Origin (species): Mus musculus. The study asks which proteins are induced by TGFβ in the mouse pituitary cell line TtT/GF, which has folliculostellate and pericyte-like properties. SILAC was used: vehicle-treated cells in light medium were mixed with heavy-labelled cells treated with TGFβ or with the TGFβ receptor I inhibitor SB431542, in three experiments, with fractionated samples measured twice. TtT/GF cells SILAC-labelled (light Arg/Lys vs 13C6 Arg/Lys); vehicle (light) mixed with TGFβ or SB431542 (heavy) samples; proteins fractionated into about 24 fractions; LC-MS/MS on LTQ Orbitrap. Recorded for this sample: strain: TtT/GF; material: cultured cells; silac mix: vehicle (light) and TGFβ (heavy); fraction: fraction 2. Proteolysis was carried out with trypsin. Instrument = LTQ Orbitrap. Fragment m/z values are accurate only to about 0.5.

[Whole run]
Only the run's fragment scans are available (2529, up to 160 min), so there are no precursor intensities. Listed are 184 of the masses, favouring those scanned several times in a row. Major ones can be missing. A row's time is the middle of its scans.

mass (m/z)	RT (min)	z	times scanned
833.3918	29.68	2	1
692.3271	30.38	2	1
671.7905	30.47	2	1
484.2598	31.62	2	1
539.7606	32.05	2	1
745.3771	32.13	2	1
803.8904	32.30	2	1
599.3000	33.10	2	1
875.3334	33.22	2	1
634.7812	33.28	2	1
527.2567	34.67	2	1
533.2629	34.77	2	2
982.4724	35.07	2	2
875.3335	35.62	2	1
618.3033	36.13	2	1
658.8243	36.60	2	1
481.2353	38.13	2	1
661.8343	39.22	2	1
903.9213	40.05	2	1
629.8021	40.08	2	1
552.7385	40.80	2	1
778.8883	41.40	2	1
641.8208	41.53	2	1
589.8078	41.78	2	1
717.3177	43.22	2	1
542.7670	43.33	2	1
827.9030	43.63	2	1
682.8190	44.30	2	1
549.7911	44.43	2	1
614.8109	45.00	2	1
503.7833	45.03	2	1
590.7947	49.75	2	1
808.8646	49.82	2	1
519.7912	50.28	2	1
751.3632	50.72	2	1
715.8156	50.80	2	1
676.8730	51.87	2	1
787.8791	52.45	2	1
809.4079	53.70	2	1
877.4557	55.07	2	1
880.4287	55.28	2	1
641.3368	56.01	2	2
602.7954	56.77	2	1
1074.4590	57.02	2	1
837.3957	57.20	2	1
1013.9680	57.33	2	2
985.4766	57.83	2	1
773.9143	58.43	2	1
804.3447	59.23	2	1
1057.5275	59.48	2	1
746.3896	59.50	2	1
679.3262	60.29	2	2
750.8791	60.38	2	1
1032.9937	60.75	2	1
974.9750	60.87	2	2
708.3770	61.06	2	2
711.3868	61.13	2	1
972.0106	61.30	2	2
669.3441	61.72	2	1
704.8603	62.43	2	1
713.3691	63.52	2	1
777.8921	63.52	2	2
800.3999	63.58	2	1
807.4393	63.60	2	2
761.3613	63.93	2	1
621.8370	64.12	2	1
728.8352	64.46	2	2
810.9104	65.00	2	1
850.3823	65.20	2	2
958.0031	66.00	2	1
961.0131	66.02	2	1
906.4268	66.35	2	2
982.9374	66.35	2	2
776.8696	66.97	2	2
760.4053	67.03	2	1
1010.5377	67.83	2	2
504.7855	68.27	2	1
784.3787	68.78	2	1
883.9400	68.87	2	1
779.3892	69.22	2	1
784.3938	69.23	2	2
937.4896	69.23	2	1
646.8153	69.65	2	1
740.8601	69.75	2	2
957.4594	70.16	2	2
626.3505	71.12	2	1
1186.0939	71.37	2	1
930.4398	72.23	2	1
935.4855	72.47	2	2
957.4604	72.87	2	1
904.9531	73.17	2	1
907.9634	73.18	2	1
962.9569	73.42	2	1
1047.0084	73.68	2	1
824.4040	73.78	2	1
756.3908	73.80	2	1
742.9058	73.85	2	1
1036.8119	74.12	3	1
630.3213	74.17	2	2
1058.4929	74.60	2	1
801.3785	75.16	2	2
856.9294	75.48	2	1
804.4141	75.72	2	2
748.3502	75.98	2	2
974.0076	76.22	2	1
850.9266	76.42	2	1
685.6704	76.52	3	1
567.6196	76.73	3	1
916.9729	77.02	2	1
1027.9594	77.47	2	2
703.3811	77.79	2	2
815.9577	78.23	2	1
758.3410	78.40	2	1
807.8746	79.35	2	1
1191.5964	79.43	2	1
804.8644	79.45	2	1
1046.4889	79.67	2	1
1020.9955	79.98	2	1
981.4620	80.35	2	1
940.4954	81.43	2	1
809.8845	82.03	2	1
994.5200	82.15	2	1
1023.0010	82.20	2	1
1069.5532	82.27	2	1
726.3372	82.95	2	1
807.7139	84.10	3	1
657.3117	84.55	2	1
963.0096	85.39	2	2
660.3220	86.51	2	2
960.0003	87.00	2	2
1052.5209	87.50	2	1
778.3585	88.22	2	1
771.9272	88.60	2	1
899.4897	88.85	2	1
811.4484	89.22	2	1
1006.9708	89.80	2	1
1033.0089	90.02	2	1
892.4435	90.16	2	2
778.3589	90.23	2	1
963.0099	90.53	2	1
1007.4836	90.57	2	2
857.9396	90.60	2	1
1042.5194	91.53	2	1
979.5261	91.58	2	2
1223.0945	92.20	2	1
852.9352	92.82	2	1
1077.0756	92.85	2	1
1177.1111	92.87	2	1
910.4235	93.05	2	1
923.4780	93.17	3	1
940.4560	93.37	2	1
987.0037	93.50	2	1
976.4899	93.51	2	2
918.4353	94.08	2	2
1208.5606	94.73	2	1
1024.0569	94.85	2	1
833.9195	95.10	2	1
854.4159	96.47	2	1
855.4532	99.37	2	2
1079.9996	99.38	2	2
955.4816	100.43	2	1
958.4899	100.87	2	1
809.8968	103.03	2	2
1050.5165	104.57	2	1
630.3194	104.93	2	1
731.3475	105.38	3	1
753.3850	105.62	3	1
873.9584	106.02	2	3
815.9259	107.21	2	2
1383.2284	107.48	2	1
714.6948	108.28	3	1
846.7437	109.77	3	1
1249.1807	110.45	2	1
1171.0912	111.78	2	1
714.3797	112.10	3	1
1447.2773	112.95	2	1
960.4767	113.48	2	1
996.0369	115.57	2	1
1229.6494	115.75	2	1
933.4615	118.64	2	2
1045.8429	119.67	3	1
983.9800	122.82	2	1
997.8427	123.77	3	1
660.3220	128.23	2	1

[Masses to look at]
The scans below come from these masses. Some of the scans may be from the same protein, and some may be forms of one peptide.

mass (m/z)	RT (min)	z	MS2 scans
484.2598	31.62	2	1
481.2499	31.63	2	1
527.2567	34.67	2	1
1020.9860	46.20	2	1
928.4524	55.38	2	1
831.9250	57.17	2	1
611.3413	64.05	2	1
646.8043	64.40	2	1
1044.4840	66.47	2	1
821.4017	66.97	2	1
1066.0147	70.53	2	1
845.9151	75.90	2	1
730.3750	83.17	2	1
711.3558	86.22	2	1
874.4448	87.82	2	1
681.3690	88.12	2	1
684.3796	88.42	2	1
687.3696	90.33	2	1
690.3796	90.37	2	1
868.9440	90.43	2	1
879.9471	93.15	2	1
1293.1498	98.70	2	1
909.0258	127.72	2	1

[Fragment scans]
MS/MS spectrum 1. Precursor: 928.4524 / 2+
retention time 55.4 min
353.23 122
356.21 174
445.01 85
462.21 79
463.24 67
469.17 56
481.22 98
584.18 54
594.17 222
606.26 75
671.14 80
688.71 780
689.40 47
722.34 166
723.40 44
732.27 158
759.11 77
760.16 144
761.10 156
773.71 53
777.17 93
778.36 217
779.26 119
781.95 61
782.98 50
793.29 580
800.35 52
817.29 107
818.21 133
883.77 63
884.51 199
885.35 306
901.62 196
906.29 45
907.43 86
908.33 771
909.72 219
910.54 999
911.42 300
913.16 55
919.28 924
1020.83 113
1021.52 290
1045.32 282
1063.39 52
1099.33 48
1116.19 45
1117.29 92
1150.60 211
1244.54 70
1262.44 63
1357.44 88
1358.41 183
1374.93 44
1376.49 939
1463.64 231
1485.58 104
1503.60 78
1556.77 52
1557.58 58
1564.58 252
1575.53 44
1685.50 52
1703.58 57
Shortlist:
* QYTSPEEIDAQLQAEK(+6) (99%)
Annotated peaks:
* 1376.49 = y12
* 919.28 = prec-H2O++
* 688.71 = y12++
* 908.33 = y8
* 793.29 = y7
* 1021.52 = y9
* 1045.32 = b9-H2O
* 1564.58 = y14
* 1463.64 = y13
* 594.17 = y5
* 1150.60 = y10
* 1358.41 = b12-NH3 or y12-H2O
* 722.34 = y6
* 732.27 = y13++
* 818.21 = b7-NH3
* 353.23 = y3
* 817.29 = b7-H2O
* 1485.58 = b13-H2O
* 481.22 = y4
* 1117.29 = b10-NH3
* 1357.44 = b12-H2O
* 462.21 = b4-H2O
* 1503.60 = b13
* 1244.54 = b11-H2O
* 1557.58 = b14-NH3
* 1703.58 = b15
* 1063.39 = b9
* 1556.77 = b14-H2O
* 1685.50 = b15-H2O
* 1116.19 = b10-H2O
* 723.40 = y6 isotope

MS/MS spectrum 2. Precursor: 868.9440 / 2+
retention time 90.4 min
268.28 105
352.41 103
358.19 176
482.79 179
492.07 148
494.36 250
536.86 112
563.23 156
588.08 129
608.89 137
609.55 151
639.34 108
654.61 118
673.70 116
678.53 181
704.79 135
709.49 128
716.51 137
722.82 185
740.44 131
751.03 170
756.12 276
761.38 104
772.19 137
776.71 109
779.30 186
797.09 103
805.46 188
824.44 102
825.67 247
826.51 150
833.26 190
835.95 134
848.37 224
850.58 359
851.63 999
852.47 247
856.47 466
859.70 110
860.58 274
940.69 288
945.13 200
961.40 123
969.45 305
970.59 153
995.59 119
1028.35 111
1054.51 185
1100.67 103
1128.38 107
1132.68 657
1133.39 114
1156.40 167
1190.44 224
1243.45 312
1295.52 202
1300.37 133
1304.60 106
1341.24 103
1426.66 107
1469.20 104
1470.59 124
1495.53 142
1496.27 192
Shortlist:
* LQEAYYIFQELADK(+6) (99%)
Annotated peaks:
* 1132.68 = y9
* 856.47 = y7
* 969.45 = y8
* 1295.52 = y10
* 1156.40 = b9
* 563.23 = y5-H2O
* 970.59 = y8 isotope
* 1495.53 = y12
* 740.44 = a6
* 709.49 = y6
* 1028.35 = b8
* 268.28 = y2

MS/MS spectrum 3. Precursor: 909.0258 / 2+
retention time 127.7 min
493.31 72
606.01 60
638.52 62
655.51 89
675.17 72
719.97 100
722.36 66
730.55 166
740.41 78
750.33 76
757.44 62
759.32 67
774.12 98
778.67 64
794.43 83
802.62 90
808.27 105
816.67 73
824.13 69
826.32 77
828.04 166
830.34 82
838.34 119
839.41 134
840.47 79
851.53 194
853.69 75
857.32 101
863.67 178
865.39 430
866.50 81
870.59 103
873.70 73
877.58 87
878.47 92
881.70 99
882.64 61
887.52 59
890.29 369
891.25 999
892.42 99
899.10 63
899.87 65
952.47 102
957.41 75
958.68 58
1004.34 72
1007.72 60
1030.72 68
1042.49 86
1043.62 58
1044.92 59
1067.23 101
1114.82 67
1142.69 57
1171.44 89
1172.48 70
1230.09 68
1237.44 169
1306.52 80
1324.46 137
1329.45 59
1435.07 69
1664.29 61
Shortlist:
* DAQVVQVVLDGLSNILK(+6) (65%)
* anything else (35%)
Annotated peaks:
* 865.39 = y8
* 851.53 = y16++
* 1237.44 = b12
* 1324.46 = b13
* 839.41 = b8
* 952.47 = b9
* 1067.23 = b10
* 866.50 = y8 isotope
* 1306.52 = b13-H2O
* 840.47 = b8 isotope
* 740.41 = b7
* 750.33 = y7
* 493.31 = y4
* 675.17 = y6-H2O
* 722.36 = b7-H2O
* 899.87 = prec-H2O++

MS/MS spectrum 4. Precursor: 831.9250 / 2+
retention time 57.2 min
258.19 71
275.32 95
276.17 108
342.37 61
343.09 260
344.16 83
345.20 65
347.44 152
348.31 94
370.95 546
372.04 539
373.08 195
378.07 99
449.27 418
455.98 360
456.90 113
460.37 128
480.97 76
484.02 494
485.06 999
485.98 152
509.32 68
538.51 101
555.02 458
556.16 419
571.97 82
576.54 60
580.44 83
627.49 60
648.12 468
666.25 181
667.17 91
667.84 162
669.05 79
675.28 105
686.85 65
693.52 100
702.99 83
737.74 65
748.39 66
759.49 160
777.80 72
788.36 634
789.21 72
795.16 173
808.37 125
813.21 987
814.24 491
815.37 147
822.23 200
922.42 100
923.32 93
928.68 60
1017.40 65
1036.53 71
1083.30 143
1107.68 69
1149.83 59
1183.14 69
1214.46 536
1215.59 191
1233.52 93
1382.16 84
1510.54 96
Shortlist:
* LEQGQAIDDLMPAQK(+6) (99%)
Annotated peaks:
* 370.95 = b3
* 1214.46 = b11
* 449.27 = y4
* 343.09 = a3
* 1215.59 = b11 isotope
* 1083.30 = b10
* 808.37 = y7
* 675.28 = y6-H2O
* 693.52 = y6
* 1510.54 = b14
* 580.44 = y5
* 1036.53 = y9
* 1107.68 = y10

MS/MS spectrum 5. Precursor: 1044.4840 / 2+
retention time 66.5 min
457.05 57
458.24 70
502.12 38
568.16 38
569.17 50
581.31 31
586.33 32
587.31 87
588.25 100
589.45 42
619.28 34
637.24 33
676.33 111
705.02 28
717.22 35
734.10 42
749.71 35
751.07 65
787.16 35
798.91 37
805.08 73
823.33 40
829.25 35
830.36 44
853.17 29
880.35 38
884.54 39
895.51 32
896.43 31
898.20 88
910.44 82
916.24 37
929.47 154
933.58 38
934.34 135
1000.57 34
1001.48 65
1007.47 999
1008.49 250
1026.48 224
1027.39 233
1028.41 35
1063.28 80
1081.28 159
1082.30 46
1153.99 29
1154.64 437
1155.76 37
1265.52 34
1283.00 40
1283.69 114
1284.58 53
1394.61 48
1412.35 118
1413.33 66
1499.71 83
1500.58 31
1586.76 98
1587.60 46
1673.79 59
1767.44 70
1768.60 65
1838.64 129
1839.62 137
Shortlist:
* APDMSSSEEFPSFGAQVAPK(+6) (99%)
Annotated peaks:
* 1007.47 = y10
* 1154.64 = y11
* 1008.49 = y10 isotope
* 1081.28 = b10
* 1839.62 = b18 isotope
* 934.34 = b9
* 1838.64 = b18
* 1412.35 = b13
* 1283.69 = y12
* 676.33 = y7 or b7
* 1586.76 = y15
* 1499.71 = y14
* 910.44 = y9
* 1063.28 = b10-H2O
* 805.08 = b8
* 1413.33 = b13 isotope
* 1673.79 = y16
* 1284.58 = y12 isotope
* 1082.30 = b10 isotope
* 1587.60 = y15 isotope
* 823.33 = y8
* 502.12 = b5
* 916.24 = b9-H2O
* 1155.76 = y11 isotope
* 787.16 = b8-H2O
* 619.28 = y6
* 1500.58 = y14 isotope

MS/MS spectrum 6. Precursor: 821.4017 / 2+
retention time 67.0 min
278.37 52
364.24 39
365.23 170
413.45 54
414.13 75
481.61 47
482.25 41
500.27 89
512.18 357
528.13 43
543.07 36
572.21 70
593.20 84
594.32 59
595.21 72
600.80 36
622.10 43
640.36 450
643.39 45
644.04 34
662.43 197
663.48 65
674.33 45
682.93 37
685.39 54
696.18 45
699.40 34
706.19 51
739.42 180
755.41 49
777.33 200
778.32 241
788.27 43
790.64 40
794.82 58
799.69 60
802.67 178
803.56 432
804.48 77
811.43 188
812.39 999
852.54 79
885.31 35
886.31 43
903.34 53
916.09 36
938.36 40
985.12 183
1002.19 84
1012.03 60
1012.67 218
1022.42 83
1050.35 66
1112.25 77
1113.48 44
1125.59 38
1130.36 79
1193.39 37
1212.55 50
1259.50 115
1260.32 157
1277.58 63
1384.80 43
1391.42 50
Shortlist:
* QEDGSLC(cam)LVQFPSR(+6) (99%)
Annotated peaks:
* 812.39 = prec-H2O++
* 640.36 = y5
* 512.18 = y4
* 1012.67 = y8
* 739.42 = y6
* 365.23 = y3
* 1259.50 = b11-H2O
* 500.27 = b5-NH3
* 1002.19 = b9
* 1130.36 = b10
* 852.54 = y7
* 1277.58 = b11
* 903.34 = b8
* 1212.55 = y10
* 1384.80 = y12
* 886.31 = b8-NH3
* 1125.59 = y9
* 885.31 = b8-H2O

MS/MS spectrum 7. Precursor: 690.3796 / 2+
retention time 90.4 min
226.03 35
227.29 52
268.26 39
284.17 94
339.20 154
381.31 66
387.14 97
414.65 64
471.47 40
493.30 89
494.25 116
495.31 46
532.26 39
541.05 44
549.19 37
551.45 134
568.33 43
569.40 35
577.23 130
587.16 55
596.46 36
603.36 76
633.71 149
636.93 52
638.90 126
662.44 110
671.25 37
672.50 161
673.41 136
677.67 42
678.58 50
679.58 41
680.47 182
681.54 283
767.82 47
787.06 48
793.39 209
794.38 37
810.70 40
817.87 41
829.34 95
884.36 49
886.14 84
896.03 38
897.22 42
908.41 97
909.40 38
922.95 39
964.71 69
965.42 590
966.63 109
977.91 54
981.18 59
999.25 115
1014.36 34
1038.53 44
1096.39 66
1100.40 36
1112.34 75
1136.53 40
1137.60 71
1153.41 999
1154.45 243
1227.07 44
Shortlist:
* LLGMGDIEGLIDK(+6) (99%)
Annotated peaks:
* 1153.41 = y11
* 965.42 = y9
* 681.54 = prec-H2O++
* 1154.45 = y11 isotope
* 793.39 = y7
* 680.47 = y6
* 633.71 = y12++
* 551.45 = y5
* 577.23 = y11++
* 494.25 = y4
* 999.25 = b10
* 662.44 = y6-H2O
* 387.14 = a4
* 908.41 = y8
* 829.34 = b8
* 284.17 = b3
* 886.14 = b9
* 1112.34 = b11
* 381.31 = y3
* 1096.39 = y10
* 587.16 = b6
* 227.29 = b2
* 495.31 = y4 isotope
* 1136.53 = y11-NH3
* 268.26 = y2
* 909.40 = y8 isotope
* 794.38 = y7 isotope

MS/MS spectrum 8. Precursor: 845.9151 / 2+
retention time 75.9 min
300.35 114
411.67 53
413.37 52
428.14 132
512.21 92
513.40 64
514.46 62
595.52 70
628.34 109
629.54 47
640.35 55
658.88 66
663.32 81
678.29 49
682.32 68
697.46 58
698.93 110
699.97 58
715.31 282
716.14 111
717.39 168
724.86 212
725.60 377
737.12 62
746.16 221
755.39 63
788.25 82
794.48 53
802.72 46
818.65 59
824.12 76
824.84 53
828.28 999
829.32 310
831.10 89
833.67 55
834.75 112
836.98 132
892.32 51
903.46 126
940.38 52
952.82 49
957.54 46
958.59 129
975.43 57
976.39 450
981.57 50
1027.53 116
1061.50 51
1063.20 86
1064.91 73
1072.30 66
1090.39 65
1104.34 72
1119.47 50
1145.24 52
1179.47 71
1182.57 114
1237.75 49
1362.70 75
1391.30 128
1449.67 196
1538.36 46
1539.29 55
Shortlist:
* AEQEEEFISNTLFK(+6) (99%)
Annotated peaks:
* 828.28 = y7
* 976.39 = b8
* 829.32 = y7 isotope
* 715.31 = y6
* 746.16 = y12++
* 836.98 = prec-H2O++
* 1391.30 = b12
* 300.35 = y2
* 628.34 = y5
* 1063.20 = b9
* 1362.70 = y11
* 975.43 = y8
* 413.37 = y3
* 957.54 = y8-H2O

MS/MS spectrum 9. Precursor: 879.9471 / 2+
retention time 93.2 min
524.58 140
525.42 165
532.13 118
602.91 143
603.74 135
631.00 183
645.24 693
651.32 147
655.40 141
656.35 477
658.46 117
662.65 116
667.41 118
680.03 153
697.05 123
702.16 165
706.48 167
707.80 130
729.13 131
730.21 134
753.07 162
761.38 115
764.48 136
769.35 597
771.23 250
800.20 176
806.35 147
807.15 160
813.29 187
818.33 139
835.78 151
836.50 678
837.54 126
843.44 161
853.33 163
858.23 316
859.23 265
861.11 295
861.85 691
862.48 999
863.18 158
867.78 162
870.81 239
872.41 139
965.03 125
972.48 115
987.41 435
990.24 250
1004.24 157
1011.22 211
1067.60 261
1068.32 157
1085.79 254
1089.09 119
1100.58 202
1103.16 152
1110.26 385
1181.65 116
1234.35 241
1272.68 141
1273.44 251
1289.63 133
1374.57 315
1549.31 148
Shortlist:
* VGEVTYVELLMDAEGK(+6) (99%)
Annotated peaks:
* 769.35 = y7
* 656.35 = y6
* 1110.26 = y10
* 1374.57 = y12
* 1273.44 = y11
* 990.24 = b9
* 1234.35 = b11
* 870.81 = prec-H2O++
* 1011.22 = y9
* 631.00 = b6-H2O
* 730.21 = b7-H2O

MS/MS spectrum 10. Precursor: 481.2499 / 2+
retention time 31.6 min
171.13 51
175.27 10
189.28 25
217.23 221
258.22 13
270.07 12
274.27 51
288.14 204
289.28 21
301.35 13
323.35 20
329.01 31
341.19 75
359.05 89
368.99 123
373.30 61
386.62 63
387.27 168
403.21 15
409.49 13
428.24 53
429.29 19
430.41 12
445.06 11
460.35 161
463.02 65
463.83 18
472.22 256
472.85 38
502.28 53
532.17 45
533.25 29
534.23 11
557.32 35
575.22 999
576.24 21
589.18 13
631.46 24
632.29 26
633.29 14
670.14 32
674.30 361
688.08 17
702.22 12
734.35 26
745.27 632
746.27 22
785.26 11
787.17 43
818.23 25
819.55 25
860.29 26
Shortlist:
* TDAVDSVVR (99%)
Annotated peaks:
* 575.22 = y5
* 745.27 = y7
* 674.30 = y6
* 472.22 = prec-H2O++
* 217.23 = b2
* 288.14 = b3
* 387.27 = b4
* 460.35 = y4
* 373.30 = y3
* 502.28 = b5
* 274.27 = y2
* 557.32 = y5-H2O
* 746.27 = y7 isotope
* 576.24 = y5 isotope

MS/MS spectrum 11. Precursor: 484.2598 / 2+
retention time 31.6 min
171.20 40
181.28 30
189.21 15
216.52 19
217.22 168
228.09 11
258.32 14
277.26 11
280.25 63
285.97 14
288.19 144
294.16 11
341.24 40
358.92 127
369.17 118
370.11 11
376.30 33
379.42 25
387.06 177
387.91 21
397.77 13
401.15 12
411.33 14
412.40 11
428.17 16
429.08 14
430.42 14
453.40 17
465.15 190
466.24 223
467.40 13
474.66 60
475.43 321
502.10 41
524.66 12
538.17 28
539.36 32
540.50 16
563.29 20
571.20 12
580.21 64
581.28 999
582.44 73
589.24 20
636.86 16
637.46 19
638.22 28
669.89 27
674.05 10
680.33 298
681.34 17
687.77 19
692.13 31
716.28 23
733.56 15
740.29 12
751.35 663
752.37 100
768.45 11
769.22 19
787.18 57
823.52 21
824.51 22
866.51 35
Against scan 10, this peptide measures about 6.02 Da heavier. Shared peaks include that scan's b2, b3, b4 and b5. Shifted by that mass: scan 10's y2 to 280.25, y3 to 379.42, y4 to 466.24, y5 to 581.28, y6 to 680.33.
Shortlist:
* TDAVDSVVR(+6) (99%)
Annotated peaks:
* 581.28 = y5
* 751.35 = y7
* 475.43 = prec-H2O++
* 680.33 = y6
* 466.24 = y4
* 387.06 = b4
* 217.22 = b2
* 288.19 = b3
* 369.17 = b4-H2O
* 752.37 = y7 isotope
* 582.44 = y5 isotope
* 280.25 = y2
* 787.18 = b8
* 502.10 = b5
* 866.51 = y8
* 376.30 = y7++
* 379.42 = y3
* 387.91 = b4 isotope
* 563.29 = y5-H2O
* 681.34 = y6 isotope
* 467.40 = y4 isotope
* 370.11 = b4-H2O isotope

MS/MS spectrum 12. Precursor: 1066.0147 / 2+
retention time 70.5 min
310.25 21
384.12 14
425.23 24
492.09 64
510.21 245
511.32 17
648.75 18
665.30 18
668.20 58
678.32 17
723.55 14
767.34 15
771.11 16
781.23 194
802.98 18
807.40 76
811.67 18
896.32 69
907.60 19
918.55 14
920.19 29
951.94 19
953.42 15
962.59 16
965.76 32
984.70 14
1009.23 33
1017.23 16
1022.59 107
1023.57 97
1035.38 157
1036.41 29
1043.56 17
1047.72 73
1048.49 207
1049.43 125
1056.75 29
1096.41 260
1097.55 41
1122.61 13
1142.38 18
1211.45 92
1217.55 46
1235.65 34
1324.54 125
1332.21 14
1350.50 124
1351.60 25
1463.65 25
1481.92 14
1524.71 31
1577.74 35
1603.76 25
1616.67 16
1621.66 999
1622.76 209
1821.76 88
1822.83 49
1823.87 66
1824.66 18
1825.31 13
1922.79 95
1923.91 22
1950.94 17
Shortlist:
* HAVSDPSILDSLDLNEDER(+6) (99%)
Annotated peaks:
* 1621.66 = y14
* 1096.41 = y9
* 510.21 = b5
* 1622.76 = y14 isotope
* 781.23 = y6
* 1035.38 = b10
* 1324.54 = y11
* 1350.50 = b13
* 1922.79 = y17
* 1211.45 = y10
* 1821.76 = b17
* 807.40 = b8
* 896.32 = y7
* 1823.87 = y16
* 492.09 = b5-H2O
* 668.20 = y5
* 1822.83 = b17 isotope
* 1217.55 = b12-H2O
* 1097.55 = y9 isotope
* 1577.74 = b15
* 1235.65 = b12
* 1524.71 = y13
* 1036.41 = b10 isotope
* 1603.76 = y14-H2O
* 1463.65 = b14
* 1351.60 = b13 isotope
* 425.23 = y3
* 1923.91 = y17 isotope
* 310.25 = y2
* 511.32 = b5 isotope

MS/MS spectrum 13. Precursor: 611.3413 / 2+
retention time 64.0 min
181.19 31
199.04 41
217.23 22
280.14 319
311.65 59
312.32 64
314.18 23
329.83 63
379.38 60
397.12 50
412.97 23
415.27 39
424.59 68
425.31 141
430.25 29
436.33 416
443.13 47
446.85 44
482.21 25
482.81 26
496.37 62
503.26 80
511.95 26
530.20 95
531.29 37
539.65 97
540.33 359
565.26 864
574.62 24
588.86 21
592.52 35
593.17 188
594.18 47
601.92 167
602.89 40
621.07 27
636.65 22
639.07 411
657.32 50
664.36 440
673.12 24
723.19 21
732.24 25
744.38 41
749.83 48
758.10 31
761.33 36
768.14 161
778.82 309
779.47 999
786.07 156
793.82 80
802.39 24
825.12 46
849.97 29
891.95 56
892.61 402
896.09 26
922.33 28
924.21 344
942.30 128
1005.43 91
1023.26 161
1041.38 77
Shortlist:
* ESIIDVEGVVR(+6) (99%)
Annotated peaks:
* 779.47 = y7
* 565.26 = y5
* 664.36 = y6
* 436.33 = y4
* 892.61 = y8
* 540.33 = b5-H2O
* 280.14 = y2
* 768.14 = b7-H2O
* 786.07 = b7
* 425.31 = b4-H2O
* 942.30 = b9
* 530.20 = a5
* 1005.43 = y9
* 503.26 = y9++
* 1041.38 = b10
* 379.38 = y3
* 657.32 = b6
* 443.13 = b4
* 199.04 = b2-H2O
* 415.27 = a4
* 761.33 = y7-H2O
* 181.19 = y1

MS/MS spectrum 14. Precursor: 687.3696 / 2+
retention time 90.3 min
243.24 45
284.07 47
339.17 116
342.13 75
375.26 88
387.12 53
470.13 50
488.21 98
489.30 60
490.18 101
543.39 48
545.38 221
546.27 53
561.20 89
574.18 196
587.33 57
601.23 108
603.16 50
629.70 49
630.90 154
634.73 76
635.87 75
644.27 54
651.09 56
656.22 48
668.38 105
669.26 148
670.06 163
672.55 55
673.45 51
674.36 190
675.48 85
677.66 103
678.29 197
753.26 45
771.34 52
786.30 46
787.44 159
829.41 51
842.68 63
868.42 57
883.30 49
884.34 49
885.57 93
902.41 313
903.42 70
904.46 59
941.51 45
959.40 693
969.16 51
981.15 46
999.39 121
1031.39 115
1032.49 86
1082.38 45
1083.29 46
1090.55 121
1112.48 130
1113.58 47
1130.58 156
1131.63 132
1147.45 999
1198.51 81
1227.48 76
Against scan 7, this peptide measures about 6.02 Da lighter. Shared peaks include scan 7's b3, b6, b8, b10 and b11. Moved by the same mass: scan 7's y3 to 375.26, y4 to 488.21, y5 to 545.38, y6 to 674.36, y7 to 787.44.
Shortlist:
* LLGMGDIEGLIDK (99%)
Annotated peaks:
* 1147.45 = y11
* 959.40 = y9
* 902.41 = y8
* 545.38 = y5
* 678.29 = prec-H2O++
* 574.18 = y11++
* 674.36 = y6
* 787.44 = y7
* 630.90 = y12++
* 1112.48 = b11
* 1090.55 = y10
* 999.39 = b10
* 488.21 = y4
* 375.26 = y3
* 675.48 = y6 isotope
* 1227.48 = b12
* 903.42 = y8 isotope
* 868.42 = b9-H2O
* 587.33 = b6
* 387.12 = a4
* 546.27 = y5 isotope
* 829.41 = b8
* 470.13 = y4-H2O
* 656.22 = y6-H2O
* 284.07 = b3
* 1113.58 = b11 isotope
* 941.51 = y9-H2O

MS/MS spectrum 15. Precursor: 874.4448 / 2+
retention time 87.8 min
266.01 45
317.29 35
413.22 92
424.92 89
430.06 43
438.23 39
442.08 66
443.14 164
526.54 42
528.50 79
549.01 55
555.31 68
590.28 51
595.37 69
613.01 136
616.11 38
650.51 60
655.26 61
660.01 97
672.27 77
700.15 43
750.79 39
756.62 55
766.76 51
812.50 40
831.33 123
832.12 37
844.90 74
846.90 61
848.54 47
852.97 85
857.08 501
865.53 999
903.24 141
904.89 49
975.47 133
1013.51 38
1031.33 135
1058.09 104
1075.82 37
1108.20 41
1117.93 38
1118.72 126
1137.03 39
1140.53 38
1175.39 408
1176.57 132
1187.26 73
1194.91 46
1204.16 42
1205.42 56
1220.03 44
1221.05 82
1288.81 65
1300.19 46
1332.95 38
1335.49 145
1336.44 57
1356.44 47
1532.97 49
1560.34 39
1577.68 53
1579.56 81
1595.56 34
Shortlist:
* QSEDLGSQFTEIFIK(+6) (99%)
Annotated peaks:
* 865.53 = prec-H2O++
* 1175.39 = y10
* 443.14 = y7-H2O++ or b4-NH3
* 1335.49 = b12
* 903.24 = y7
* 613.01 = b6-NH3
* 1031.33 = y8
* 1176.57 = y10 isotope
* 413.22 = y3
* 442.08 = b4-H2O
* 655.26 = y5
* 1336.44 = b12 isotope
* 1205.42 = b11-NH3
* 1577.68 = b14-H2O
* 766.76 = y13++
* 266.01 = y2
* 700.15 = b7-NH3
* 1204.16 = b11-H2O
* 1595.56 = b14

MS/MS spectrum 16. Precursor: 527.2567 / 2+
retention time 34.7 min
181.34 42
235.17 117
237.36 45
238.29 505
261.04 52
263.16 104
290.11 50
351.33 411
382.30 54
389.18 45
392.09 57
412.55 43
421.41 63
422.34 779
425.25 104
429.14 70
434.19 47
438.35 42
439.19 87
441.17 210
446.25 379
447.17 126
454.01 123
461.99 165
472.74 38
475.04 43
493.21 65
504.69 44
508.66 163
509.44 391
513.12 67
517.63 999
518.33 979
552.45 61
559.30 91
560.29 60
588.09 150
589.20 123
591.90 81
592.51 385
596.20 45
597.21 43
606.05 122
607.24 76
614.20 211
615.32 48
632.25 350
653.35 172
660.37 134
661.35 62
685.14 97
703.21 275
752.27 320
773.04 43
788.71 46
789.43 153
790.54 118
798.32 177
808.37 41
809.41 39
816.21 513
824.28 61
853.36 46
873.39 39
Shortlist:
* GDEC(cam)GLALGR(+6) (99%)
Annotated peaks:
* 518.33 = prec-H2O++
* 422.34 = y4
* 816.21 = b8
* 238.29 = y2
* 351.33 = y3
* 592.51 = y6
* 632.25 = b6
* 752.27 = y7
* 703.21 = b7
* 614.20 = b6-H2O
* 441.17 = y8++
* 798.32 = b8-H2O
* 461.99 = b4
* 685.14 = b7-H2O
* 615.32 = b6-H2O isotope
* 434.19 = a4
* 181.34 = y1
* 873.39 = b9

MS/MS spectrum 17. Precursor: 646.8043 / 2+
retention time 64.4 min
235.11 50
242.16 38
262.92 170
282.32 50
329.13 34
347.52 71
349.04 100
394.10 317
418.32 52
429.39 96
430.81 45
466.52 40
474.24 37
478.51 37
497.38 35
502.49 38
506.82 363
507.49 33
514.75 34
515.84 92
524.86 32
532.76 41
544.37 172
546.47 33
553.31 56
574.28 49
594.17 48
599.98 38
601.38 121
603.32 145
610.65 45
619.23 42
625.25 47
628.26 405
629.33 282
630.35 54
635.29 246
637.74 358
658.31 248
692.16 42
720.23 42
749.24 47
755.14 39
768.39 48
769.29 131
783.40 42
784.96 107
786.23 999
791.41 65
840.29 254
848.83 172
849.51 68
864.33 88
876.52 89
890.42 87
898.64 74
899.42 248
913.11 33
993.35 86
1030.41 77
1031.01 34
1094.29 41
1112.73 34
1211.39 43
Shortlist:
* DFMIQGGDFTR(+6) (99%)
Annotated peaks:
* 786.23 = y7
* 506.82 = y9-H2O++ or b4
* 637.74 = prec-H2O++
* 394.10 = b3
* 899.42 = y8
* 658.31 = y6
* 635.29 = b5
* 544.37 = y4
* 262.92 = b2
* 769.29 = y7-NH3
* 601.38 = y5
* 429.39 = y3
* 515.84 = y9++
* 864.33 = b8
* 993.35 = b9-H2O
* 1030.41 = y9
* 235.11 = a2
* 282.32 = y2
* 768.39 = y7-H2O
* 749.24 = b7
* 692.16 = b6
* 1094.29 = b10-H2O

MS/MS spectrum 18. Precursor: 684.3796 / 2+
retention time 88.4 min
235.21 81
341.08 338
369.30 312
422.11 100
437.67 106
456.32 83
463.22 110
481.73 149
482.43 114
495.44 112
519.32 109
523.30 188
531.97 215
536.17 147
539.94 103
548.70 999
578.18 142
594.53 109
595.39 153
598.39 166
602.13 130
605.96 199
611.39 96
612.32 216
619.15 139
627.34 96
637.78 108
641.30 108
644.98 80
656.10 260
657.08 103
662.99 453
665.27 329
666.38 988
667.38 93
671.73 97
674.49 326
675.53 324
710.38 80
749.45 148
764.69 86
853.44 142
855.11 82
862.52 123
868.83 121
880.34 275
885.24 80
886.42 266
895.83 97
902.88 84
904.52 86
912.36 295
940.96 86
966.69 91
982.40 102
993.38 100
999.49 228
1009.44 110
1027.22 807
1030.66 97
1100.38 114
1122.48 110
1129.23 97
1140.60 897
Shortlist:
* NLLDSMVLITDK(+6) (99%)
Annotated peaks:
* 1140.60 = y10
* 1027.22 = y9
* 341.08 = b3
* 674.49 = b6
* 369.30 = y3
* 912.36 = y8
* 886.42 = b8
* 999.49 = b9
* 595.39 = y5
* 1100.38 = b10
* 482.43 = y4
* 1009.44 = y9-H2O
* 982.40 = b9-NH3
* 627.34 = y11++
* 456.32 = b4

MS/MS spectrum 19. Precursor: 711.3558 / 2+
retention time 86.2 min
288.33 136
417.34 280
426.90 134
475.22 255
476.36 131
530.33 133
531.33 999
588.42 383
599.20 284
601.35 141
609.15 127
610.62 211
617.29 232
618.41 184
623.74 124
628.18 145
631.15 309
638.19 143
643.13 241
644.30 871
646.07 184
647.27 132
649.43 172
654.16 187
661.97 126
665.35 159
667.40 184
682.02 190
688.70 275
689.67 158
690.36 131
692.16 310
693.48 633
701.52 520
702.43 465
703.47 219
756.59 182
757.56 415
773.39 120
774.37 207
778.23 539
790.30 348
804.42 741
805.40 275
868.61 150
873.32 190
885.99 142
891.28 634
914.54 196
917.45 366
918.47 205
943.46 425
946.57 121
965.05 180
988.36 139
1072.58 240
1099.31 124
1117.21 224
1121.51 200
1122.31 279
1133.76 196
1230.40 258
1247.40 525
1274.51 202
Shortlist:
* GYEEWLLNEIR (90%)
Annotated peaks:
* 531.33 = y4
* 644.30 = y5
* 891.28 = b7
* 778.23 = b6
* 1247.40 = b10
* 943.46 = y7
* 757.56 = y6
* 417.34 = y3
* 1072.58 = y8
* 873.32 = b7-H2O
* 665.35 = b5
* 601.35 = y9++
* 988.36 = b8-NH3
* 288.33 = y2

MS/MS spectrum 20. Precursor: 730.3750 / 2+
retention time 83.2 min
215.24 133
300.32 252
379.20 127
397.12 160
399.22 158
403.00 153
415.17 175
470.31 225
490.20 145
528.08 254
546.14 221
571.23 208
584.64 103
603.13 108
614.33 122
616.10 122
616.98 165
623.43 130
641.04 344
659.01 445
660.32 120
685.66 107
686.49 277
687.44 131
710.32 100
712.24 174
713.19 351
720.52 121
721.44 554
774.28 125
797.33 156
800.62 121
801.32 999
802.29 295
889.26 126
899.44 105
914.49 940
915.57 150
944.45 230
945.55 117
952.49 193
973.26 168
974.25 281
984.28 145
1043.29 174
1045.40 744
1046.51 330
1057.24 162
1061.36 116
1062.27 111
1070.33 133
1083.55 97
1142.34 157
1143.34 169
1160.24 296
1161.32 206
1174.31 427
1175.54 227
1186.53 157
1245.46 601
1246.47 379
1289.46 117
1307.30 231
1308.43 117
Shortlist:
* TLAEMIDDTAVFK(+6) (99%)
Annotated peaks:
* 801.32 = y7
* 914.49 = y8
* 1045.40 = y9
* 1245.46 = y11
* 721.44 = prec-H2O++
* 659.01 = b6
* 1174.31 = y10
* 1246.47 = y11 isotope
* 1046.51 = y9 isotope
* 1160.24 = b11
* 802.29 = y7 isotope
* 686.49 = y6
* 528.08 = b5-H2O
* 300.32 = y2
* 470.31 = y4
* 546.14 = b5
* 571.23 = y5
* 1161.32 = b11 isotope
* 415.17 = b4
* 1043.29 = b10-H2O
* 397.12 = b4-H2O
* 399.22 = y3
* 1142.34 = b11-H2O
* 915.57 = y8 isotope
* 215.24 = b2
* 687.44 = y6 isotope
* 623.43 = y11++
* 889.26 = b8
* 774.28 = b7
* 1289.46 = b12-H2O
* 1061.36 = b10

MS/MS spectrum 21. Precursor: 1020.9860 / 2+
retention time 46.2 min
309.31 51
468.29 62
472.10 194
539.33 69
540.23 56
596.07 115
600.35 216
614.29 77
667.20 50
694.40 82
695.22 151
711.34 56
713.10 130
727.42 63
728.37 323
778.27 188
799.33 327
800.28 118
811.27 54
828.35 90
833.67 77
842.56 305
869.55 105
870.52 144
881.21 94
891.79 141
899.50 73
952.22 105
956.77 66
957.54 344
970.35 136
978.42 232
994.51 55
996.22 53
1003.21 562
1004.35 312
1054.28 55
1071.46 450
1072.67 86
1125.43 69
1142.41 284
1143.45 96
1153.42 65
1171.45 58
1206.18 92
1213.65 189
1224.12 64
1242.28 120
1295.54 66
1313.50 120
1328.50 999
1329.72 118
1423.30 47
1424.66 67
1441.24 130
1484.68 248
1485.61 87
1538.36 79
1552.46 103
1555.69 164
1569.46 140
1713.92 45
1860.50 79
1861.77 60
Shortlist:
* EEVQAGVDAANSAAQQYQR(+6) (99%)
Annotated peaks:
* 1328.50 = y12
* 1071.46 = y9
* 957.54 = y8
* 799.33 = y6
* 728.37 = y5
* 842.56 = y16++
* 1142.41 = y10
* 1484.68 = y14
* 600.35 = y4
* 472.10 = y3
* 1213.65 = y11
* 778.27 = y15++
* 1555.69 = y15
* 695.22 = b7-H2O
* 870.52 = y7
* 891.79 = y17++
* 1569.46 = b16
* 970.35 = b10
* 713.10 = b7
* 1242.28 = b13
* 1313.50 = b14
* 596.07 = b6-H2O
* 952.22 = b10-H2O
* 1552.46 = b16-NH3
* 1143.45 = y10 isotope
* 881.21 = b9-H2O
* 828.35 = b8
* 1485.61 = y14 isotope
* 614.29 = b6
* 899.50 = b9
* 1125.43 = y10-NH3
* 539.33 = b5-H2O
* 1424.66 = b15-NH3
* 1295.54 = b14-H2O
* 1153.42 = b12-H2O
* 468.29 = b4-H2O
* 1171.45 = b12
* 711.34 = y5-NH3
* 1054.28 = y9-NH3
* 811.27 = b8-NH3
* 309.31 = y2

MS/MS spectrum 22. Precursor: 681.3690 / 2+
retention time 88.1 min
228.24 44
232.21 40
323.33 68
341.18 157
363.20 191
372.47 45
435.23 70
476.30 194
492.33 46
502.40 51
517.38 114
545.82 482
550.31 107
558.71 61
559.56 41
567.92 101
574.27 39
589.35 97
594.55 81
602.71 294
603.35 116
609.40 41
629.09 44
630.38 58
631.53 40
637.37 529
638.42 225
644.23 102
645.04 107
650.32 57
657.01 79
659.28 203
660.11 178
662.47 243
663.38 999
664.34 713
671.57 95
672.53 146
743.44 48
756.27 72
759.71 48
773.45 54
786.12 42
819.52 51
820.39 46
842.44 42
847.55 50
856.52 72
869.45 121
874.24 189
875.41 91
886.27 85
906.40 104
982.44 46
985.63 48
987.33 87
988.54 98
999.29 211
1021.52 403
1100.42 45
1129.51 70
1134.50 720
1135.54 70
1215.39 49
Relative to scan 18, this peptide measures about 6.02 Da lighter. Recurring here: scan 18's b3, b8, b9 and b10. Moved by the same mass: that scan's y3 to 363.20, y4 to 476.30, y5 to 589.35, y8 to 906.40, y9 to 1021.52.
Shortlist:
* NLLDSMVLITDK (99%)
Annotated peaks:
* 1134.50 = y10
* 1021.52 = y9
* 999.29 = b9
* 476.30 = y4
* 363.20 = y3
* 341.18 = b3
* 672.53 = prec-H2O++
* 869.45 = b8-NH3
* 906.40 = y8
* 567.92 = y10++
* 589.35 = y5
* 886.27 = b8
* 756.27 = b7-NH3
* 1135.54 = y10 isotope
* 323.33 = b3-H2O
* 773.45 = b7
* 819.52 = y7
* 982.44 = b9-NH3
* 1100.42 = b10
* 228.24 = b2

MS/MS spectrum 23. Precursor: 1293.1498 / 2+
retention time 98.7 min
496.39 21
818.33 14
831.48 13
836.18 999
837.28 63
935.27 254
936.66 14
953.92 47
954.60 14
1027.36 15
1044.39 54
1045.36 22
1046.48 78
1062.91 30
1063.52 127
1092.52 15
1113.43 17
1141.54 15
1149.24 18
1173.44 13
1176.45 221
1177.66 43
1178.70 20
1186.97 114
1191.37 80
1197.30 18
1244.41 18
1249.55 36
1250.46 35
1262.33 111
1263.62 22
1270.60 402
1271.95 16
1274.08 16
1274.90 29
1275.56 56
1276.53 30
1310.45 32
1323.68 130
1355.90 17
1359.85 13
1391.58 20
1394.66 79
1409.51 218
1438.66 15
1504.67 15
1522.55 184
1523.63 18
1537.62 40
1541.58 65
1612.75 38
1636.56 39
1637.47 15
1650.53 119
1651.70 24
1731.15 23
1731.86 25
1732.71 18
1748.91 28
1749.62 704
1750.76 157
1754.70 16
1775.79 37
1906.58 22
Shortlist:
* VLPAQATEYAFAFIQVPQDEDAR(+6) (99%)
Annotated peaks:
* 836.18 = y7
* 1749.62 = b16
* 935.27 = y8
* 1176.45 = y10
* 1409.51 = b13
* 1522.55 = b14
* 1750.76 = b16 isotope
* 1323.68 = y11
* 1063.52 = y9
* 1650.53 = b15
* 1186.97 = y21++
* 1262.33 = b12
* 1191.37 = b11
* 1394.66 = y12
* 1046.48 = y9-NH3
* 1541.58 = y13
* 837.28 = y7 isotope
* 1044.39 = b10
* 1612.75 = y14
* 1775.79 = y15
* 1731.86 = b16-H2O
* 1651.70 = b15 isotope

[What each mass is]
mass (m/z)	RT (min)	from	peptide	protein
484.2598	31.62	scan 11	TDAVDSVVR(+6)	Snd1
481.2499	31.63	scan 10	TDAVDSVVR	Snd1
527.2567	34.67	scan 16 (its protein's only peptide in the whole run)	GDEC(cam)GLALGR(+6)	Aldh18a1 (rests on one peptide)
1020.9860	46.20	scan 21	EEVQAGVDAANSAAQQYQR(+6)	Iqgap1
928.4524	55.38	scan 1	QYTSPEEIDAQLQAEK(+6)	Pdap1
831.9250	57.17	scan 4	LEQGQAIDDLMPAQK(+6)	Ckb
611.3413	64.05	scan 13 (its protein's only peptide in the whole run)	ESIIDVEGVVR(+6)	Dars1 (rests on one peptide)
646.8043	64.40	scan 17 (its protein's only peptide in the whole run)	DFMIQGGDFTR(+6)	Ppib (rests on one peptide)
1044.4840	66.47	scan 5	APDMSSSEEFPSFGAQVAPK(+6)	Hdlbp
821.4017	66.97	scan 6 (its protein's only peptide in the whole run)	QEDGSLC(cam)LVQFPSR(+6)	Srp19 (rests on one peptide)
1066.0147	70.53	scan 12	HAVSDPSILDSLDLNEDER(+6)	Eif2s1
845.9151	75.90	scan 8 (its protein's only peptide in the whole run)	AEQEEEFISNTLFK(+6)	Ccdc6 (rests on one peptide)
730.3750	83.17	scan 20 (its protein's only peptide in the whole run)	TLAEMIDDTAVFK(+6)	Ikbip (rests on one peptide)
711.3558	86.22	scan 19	GYEEWLLNEIR	-
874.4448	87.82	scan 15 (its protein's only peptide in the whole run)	QSEDLGSQFTEIFIK(+6)	Uso1 (rests on one peptide)
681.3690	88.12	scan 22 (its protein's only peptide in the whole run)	NLLDSMVLITDK	Gpc1 (rests on one peptide)
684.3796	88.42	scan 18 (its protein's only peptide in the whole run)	NLLDSMVLITDK(+6)	Gpc1 (rests on one peptide)
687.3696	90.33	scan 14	LLGMGDIEGLIDK	Srp54
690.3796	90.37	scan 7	LLGMGDIEGLIDK(+6)	Srp54
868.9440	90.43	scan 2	LQEAYYIFQELADK(+6)	Cope
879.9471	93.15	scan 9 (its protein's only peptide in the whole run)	VGEVTYVELLMDAEGK(+6)	Hnrnpm (rests on one peptide)
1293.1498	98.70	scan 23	VLPAQATEYAFAFIQVPQDEDAR(+6)	Snd1
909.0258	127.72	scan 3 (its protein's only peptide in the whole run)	DAQVVQVVLDGLSNILK(+6) (uncertain)	Kpna4, if the peptide is right (rests on one peptide)

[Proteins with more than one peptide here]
- Scans 10, 11 and 23: 2 peptides of Staphylococcal nuclease domain-containing protein 1 (Snd1, Q78PY7). These scans cover residues 788-819 of its 910 residues.